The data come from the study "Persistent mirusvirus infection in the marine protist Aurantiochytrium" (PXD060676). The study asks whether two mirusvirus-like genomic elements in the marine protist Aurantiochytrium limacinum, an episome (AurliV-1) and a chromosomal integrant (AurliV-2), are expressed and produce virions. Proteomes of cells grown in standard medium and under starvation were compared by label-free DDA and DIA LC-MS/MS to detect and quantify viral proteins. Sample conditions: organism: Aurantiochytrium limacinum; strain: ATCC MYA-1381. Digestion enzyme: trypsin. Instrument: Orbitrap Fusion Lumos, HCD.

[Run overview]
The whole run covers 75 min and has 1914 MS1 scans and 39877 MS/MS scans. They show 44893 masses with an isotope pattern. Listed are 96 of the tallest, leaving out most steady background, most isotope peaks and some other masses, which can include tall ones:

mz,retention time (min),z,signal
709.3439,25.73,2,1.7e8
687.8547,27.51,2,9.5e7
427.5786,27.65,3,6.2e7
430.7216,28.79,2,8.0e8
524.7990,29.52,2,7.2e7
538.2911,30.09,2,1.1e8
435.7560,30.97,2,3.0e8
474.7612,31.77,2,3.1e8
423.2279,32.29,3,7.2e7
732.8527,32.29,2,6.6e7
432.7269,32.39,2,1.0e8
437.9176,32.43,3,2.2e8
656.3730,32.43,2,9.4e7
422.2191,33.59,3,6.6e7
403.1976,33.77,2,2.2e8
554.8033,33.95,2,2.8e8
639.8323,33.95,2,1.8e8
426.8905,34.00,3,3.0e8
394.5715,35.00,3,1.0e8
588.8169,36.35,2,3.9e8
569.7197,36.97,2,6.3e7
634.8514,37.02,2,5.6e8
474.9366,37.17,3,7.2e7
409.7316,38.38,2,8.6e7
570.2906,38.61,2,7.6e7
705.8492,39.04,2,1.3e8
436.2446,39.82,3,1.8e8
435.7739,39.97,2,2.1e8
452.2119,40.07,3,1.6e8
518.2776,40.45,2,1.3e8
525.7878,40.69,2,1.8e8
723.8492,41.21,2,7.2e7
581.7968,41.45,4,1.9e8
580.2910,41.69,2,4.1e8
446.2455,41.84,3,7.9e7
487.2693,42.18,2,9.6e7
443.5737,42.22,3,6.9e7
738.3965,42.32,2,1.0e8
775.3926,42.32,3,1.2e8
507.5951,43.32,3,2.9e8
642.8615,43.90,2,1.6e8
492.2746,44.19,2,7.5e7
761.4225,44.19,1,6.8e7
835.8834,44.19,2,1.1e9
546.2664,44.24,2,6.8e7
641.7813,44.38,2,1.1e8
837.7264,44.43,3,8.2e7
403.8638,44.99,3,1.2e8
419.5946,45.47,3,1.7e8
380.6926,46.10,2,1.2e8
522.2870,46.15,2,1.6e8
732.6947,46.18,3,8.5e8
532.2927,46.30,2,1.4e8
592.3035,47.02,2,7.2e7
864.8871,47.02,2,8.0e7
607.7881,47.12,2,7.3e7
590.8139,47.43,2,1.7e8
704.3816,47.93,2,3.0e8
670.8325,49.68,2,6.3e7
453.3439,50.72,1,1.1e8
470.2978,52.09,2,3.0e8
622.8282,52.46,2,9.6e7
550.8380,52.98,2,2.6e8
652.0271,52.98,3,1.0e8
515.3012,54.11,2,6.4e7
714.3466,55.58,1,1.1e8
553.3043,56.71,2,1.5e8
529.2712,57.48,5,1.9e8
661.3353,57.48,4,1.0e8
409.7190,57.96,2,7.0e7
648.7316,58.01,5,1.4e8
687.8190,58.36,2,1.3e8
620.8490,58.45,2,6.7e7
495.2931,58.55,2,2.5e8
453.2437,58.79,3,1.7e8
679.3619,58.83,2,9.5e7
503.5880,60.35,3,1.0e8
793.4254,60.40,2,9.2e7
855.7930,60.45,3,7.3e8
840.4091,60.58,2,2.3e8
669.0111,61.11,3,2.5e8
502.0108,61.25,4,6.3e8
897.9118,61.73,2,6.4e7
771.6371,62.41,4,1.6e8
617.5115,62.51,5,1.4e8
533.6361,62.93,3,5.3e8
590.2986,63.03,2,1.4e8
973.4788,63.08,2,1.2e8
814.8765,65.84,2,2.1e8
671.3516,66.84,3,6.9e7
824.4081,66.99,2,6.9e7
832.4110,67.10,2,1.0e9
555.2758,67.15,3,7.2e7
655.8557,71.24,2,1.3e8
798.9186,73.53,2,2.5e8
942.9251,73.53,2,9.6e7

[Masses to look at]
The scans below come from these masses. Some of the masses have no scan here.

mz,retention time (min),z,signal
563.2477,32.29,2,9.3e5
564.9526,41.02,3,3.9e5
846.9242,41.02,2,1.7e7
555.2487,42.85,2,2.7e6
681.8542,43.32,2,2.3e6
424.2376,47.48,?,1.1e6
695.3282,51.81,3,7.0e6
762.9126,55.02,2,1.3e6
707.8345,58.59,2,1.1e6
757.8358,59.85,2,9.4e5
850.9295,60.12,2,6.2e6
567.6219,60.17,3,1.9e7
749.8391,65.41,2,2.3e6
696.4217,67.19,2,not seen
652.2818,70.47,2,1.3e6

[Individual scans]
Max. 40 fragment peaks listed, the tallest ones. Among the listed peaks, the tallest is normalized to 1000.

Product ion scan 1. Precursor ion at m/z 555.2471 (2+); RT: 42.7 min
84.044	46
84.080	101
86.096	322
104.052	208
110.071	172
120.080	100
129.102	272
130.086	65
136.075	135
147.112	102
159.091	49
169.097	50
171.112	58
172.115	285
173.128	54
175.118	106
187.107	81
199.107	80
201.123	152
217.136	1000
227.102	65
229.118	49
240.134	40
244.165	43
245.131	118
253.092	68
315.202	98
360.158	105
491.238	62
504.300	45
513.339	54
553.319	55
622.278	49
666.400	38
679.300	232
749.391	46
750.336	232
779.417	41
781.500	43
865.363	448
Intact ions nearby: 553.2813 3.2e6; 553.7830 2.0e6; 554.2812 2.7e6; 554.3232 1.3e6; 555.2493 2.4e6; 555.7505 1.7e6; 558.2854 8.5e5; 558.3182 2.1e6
Peptide matches:
- MIDAGMNVCR (confident)
Assignments:
175.118  y1
491.238  y4
622.278  y5
679.300  y6
750.336  y7
865.363  y8
245.131  b2
360.158  b3
217.136  a2
201.123  int ID-CO
229.118  int ID
86.096  Imm-L/I
104.052  Imm-M

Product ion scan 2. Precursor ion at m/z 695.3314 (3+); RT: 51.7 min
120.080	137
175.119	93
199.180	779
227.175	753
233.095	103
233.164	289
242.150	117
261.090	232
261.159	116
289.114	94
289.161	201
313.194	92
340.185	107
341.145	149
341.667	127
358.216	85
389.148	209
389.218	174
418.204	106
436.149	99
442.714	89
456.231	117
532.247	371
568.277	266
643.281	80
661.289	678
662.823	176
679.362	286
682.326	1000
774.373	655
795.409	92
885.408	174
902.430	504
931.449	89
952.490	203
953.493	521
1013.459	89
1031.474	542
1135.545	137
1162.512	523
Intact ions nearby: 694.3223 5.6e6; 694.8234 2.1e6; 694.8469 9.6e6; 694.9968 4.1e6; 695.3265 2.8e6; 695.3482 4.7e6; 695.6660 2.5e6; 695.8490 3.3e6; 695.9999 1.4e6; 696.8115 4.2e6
Peptide matches:
- FLQLSDEDPDQIPEHSGR via the M+1 peak (fairly confident)
Assignments:
175.119  y1
456.231  y4
682.326  y6
341.667  y6^2+
795.409  y7
1135.545  y10
568.277  y10^2+
261.159  b2
389.218  b3
233.164  a2
340.185  int IPE
341.145  int PDQ
120.080  Imm-F

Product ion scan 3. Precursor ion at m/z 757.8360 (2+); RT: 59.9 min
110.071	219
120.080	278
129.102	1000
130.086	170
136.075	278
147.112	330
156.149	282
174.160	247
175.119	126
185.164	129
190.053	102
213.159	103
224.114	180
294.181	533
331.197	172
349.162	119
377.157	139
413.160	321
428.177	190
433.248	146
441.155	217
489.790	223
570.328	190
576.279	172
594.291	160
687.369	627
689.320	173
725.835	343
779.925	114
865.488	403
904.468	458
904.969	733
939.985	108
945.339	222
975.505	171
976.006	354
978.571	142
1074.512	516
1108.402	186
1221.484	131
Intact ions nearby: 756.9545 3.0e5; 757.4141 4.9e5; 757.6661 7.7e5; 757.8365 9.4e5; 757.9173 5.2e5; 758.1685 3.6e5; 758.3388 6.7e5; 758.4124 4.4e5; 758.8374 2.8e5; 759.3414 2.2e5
Peptide matches:
- [Acetyl]-M[Oxidation]NHPEYDYLFK (confident)
Assignments:
147.112  y1
294.181  y2
570.328  y4
1074.512  y8
190.053  b1
441.155  b3
945.339  b7
1108.402  b8
1221.484  b9
129.102  y1-H2O
130.086  y1-NH3
377.157  b3-CH4SO
413.160  a3
725.835  precursor-CH4SO^2+
349.162  int NHP
110.071  Imm-H
120.080  Imm-F
136.075  Imm-Y

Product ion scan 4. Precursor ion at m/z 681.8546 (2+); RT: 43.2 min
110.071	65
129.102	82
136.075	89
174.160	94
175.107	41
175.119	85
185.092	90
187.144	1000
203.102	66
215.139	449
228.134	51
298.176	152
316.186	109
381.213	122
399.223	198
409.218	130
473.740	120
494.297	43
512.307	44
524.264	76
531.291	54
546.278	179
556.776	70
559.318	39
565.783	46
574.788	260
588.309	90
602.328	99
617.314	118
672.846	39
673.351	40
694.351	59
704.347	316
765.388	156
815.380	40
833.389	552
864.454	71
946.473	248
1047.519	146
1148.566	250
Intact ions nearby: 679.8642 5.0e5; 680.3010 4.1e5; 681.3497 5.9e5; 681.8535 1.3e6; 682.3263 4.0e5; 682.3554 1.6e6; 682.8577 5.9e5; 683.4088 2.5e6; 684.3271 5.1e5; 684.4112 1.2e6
Peptide matches:
- TITTIESAHSFR (confident)
Assignments:
175.119  y1
409.218  y3
546.278  y4
617.314  y5
704.347  y6
833.389  y7
946.473  y8
473.740  y8^2+
1047.519  y9
524.264  y9^2+
1148.566  y10
574.788  y10^2+
215.139  b2
316.186  b3
815.380  y7-H2O
565.783  y10-H2O^2+
298.176  b3-H2O
399.223  b4-H2O
512.307  b5-H2O
187.144  a2
672.846  precursor-H2O^2+
175.107  int TT-CO
185.092  int TT-H2O
203.102  int TT
110.071  Imm-H
673.351  precursor-H2O^2+ M+1

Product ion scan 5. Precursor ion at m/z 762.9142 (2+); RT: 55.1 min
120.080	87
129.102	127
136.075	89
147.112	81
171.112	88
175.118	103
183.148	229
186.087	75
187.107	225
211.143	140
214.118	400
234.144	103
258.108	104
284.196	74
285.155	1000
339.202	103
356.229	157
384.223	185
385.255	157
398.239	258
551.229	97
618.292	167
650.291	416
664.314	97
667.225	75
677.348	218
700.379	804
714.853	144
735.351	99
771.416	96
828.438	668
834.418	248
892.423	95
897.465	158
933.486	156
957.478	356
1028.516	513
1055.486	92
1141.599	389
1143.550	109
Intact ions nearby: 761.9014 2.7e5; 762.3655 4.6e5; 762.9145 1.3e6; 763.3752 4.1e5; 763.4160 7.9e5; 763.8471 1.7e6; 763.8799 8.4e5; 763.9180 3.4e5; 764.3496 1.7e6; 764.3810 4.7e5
Peptide matches:
- VNAVLAEGAPSMPIR (confident)
Assignments:
175.118  y1
385.255  y3
700.379  y6
771.416  y7
828.438  y8
957.478  y9
1028.516  y10
1141.599  y11
214.118  b2
285.155  b3
384.223  b4
356.229  a4
171.112  int AV
183.148  int PI-CO
186.087  int NA
211.143  int PI
258.108  int AEG
284.196  int AVL
398.239  int NAVL

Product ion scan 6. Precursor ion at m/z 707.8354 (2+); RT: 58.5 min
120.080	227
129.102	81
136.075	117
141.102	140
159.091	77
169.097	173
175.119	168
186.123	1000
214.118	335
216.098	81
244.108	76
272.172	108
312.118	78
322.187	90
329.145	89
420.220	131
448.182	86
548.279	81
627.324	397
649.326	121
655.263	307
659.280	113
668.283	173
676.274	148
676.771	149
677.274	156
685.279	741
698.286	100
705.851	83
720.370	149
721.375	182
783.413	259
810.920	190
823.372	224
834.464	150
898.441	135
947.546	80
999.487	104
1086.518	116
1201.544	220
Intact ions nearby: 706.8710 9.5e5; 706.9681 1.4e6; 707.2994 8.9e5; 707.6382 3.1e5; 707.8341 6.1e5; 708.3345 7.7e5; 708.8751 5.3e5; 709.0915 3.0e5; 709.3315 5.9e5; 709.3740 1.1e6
Peptide matches:
- GGVDSTDGVGTFFR (confident)
Assignments:
175.119  y1
322.187  y2
627.324  y5
783.413  y7
898.441  y8
999.487  y9
1086.518  y10
1201.544  y11
214.118  b3
329.145  b4
186.123  a3
120.080  Imm-F

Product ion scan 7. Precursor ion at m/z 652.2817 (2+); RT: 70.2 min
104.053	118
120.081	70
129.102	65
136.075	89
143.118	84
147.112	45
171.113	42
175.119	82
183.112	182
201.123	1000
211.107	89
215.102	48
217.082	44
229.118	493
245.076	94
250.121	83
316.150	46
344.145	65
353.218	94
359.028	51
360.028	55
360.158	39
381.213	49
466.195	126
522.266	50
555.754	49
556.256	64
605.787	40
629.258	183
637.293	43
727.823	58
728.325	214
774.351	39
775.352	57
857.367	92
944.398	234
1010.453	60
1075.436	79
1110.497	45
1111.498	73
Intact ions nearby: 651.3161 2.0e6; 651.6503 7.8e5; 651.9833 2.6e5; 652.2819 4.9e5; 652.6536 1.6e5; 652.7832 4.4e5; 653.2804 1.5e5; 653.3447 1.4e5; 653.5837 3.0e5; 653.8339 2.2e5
Peptide matches: no confident match

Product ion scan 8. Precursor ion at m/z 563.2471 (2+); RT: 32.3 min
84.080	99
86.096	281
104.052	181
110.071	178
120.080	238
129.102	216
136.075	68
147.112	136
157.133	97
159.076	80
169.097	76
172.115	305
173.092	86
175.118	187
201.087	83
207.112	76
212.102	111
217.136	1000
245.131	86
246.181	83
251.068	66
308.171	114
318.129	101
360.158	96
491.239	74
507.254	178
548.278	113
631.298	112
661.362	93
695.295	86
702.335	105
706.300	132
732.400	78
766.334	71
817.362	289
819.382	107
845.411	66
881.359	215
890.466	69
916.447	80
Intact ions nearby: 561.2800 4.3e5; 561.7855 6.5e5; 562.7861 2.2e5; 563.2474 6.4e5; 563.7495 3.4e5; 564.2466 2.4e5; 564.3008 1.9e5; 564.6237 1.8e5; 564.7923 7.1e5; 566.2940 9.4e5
Compared with scan 1, this peptide measures about 16.00 Da heavier. Shared peaks include that scan's b2, b3, y1 and y4. Moved by the same mass: scan 1's y6 to 695.295, y7 to 766.334, y8 to 881.359.
Peptide matches:
- MIDAGM[Oxidation]NVCR (confident)
Assignments:
175.118  y1
491.239  y4
695.295  y6
766.334  y7
881.359  y8
245.131  b2
360.158  b3
631.298  y6-CH4SO
702.335  y7-CH4SO
817.362  y8-CH4SO
217.136  a2
86.096  Imm-L/I
104.052  Imm-M

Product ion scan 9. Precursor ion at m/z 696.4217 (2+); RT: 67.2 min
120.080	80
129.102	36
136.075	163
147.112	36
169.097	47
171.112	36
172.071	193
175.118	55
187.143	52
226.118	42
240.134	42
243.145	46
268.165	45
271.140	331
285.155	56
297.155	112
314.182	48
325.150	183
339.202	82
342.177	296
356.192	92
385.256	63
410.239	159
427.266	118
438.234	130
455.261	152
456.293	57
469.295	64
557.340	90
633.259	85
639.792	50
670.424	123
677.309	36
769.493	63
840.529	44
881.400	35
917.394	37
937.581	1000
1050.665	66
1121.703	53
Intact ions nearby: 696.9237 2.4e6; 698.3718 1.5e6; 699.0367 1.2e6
Peptide matches:
- GNVALPAVLTAPIR (confident)
Assignments:
175.118  y1
385.256  y3
456.293  y4
557.340  y5
670.424  y6
769.493  y7
840.529  y8
937.581  y9
469.295  y9^2+
1050.665  y10
1121.703  y11
172.071  b2
271.140  b3
342.177  b4
455.261  b5
325.150  b4-NH3
438.234  b5-NH3
243.145  a3
314.182  a4
427.266  a5
169.097  int PA
171.112  int VA
268.165  int PAV
285.155  int NVA

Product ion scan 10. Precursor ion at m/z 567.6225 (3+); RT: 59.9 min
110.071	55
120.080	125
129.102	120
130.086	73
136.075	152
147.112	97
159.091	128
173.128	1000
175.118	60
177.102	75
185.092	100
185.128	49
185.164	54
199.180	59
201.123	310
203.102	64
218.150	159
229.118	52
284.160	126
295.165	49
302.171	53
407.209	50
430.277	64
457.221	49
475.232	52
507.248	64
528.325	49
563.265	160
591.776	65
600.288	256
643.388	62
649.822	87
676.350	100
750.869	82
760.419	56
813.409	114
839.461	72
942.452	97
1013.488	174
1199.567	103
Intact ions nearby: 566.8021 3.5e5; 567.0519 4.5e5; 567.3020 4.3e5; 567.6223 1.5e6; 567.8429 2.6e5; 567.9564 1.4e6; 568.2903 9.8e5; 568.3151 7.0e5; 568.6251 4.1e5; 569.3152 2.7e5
Peptide matches:
- SLTTVWAEHLSEEAK (confident)
Assignments:
147.112  y1
218.150  y2
563.265  y5
676.350  y6
813.409  y7
407.209  y7^2+
942.452  y8
1013.488  y9
507.248  y9^2+
1199.567  y10
600.288  y10^2+
649.822  y11^2+
750.869  y13^2+
201.123  b2
302.171  b3
129.102  y1-H2O
130.086  y1-NH3
591.776  y10-NH3^2+
284.160  b3-H2O
173.128  a2
185.092  int TT-H2O
203.102  int TT
110.071  Imm-H
159.091  Imm-W

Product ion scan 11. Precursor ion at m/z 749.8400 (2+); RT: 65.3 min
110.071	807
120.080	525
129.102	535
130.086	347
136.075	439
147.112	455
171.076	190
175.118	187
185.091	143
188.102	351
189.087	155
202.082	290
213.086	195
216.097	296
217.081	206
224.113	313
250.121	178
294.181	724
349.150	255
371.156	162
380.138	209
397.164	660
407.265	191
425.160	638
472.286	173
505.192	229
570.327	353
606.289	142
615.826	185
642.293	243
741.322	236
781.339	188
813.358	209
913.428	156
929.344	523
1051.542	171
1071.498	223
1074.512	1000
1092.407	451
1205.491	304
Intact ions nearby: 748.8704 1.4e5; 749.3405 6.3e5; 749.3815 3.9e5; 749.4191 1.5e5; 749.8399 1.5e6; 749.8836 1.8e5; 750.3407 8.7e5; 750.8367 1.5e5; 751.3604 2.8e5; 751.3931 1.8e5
Compared with scan 3, the neutral mass is about 15.99 Da lighter. Shared peaks include that scan's y1, y2, y4 and y8. Moved by the same mass: that scan's b3 to 425.160, b7 to 929.344, b8 to 1092.407, b9 to 1205.491.
Peptide matches:
- [Acetyl]-MNHPEYDYLFK (confident)
Assignments:
147.112  y1
294.181  y2
407.265  y3
570.327  y4
1074.512  y8
606.289  y9^2+
425.160  b3
929.344  b7
1092.407  b8
1205.491  b9
129.102  y1-H2O
130.086  y1-NH3
397.164  a3
741.322  precursor-NH3^2+
505.192  int PEYD
781.339  int PEYDYL
110.071  Imm-H
120.080  Imm-F
136.075  Imm-Y

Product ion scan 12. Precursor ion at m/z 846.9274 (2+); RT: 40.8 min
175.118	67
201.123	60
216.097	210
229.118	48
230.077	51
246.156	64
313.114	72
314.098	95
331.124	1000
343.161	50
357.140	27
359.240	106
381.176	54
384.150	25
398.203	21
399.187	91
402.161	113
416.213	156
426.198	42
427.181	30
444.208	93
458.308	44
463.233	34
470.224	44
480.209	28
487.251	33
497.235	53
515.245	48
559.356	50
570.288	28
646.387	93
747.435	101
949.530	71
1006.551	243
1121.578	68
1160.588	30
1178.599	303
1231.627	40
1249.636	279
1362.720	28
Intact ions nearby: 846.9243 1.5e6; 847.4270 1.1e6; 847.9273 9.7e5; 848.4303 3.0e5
Peptide matches:
- TNDIAGDGTTTSTVLAR (confident)
Assignments:
175.118  y1
246.156  y2
359.240  y3
458.308  y4
559.356  y5
646.387  y6
747.435  y7
949.530  y9
1006.551  y10
1121.578  y11
1178.599  y12
1249.636  y13
1362.720  y14
216.097  b2
331.124  b3
444.208  b4
515.245  b5
1160.588  y12-H2O
1231.627  y13-H2O
313.114  b3-H2O
314.098  b3-NH3
426.198  b4-H2O
427.181  b4-NH3
497.235  b5-H2O
416.213  a4
487.251  a5
201.123  int TV
229.118  int DI
230.077  int ND
343.161  int NDI

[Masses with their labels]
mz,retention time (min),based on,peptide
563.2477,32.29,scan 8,MIDAGM[Oxidation]NVCR
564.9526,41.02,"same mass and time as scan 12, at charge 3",TNDIAGDGTTTSTVLAR
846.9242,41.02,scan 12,TNDIAGDGTTTSTVLAR
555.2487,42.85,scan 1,MIDAGMNVCR
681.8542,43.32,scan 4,TITTIESAHSFR
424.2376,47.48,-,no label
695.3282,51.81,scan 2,FLQLSDEDPDQIPEHSGR via the M+1 peak
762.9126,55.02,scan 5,VNAVLAEGAPSMPIR
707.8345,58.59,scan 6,GGVDSTDGVGTFFR
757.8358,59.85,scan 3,[Acetyl]-M[Oxidation]NHPEYDYLFK
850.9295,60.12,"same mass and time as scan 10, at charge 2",SLTTVWAEHLSEEAK
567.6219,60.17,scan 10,SLTTVWAEHLSEEAK
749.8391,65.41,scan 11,[Acetyl]-MNHPEYDYLFK
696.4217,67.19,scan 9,GNVALPAVLTAPIR
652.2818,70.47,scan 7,no label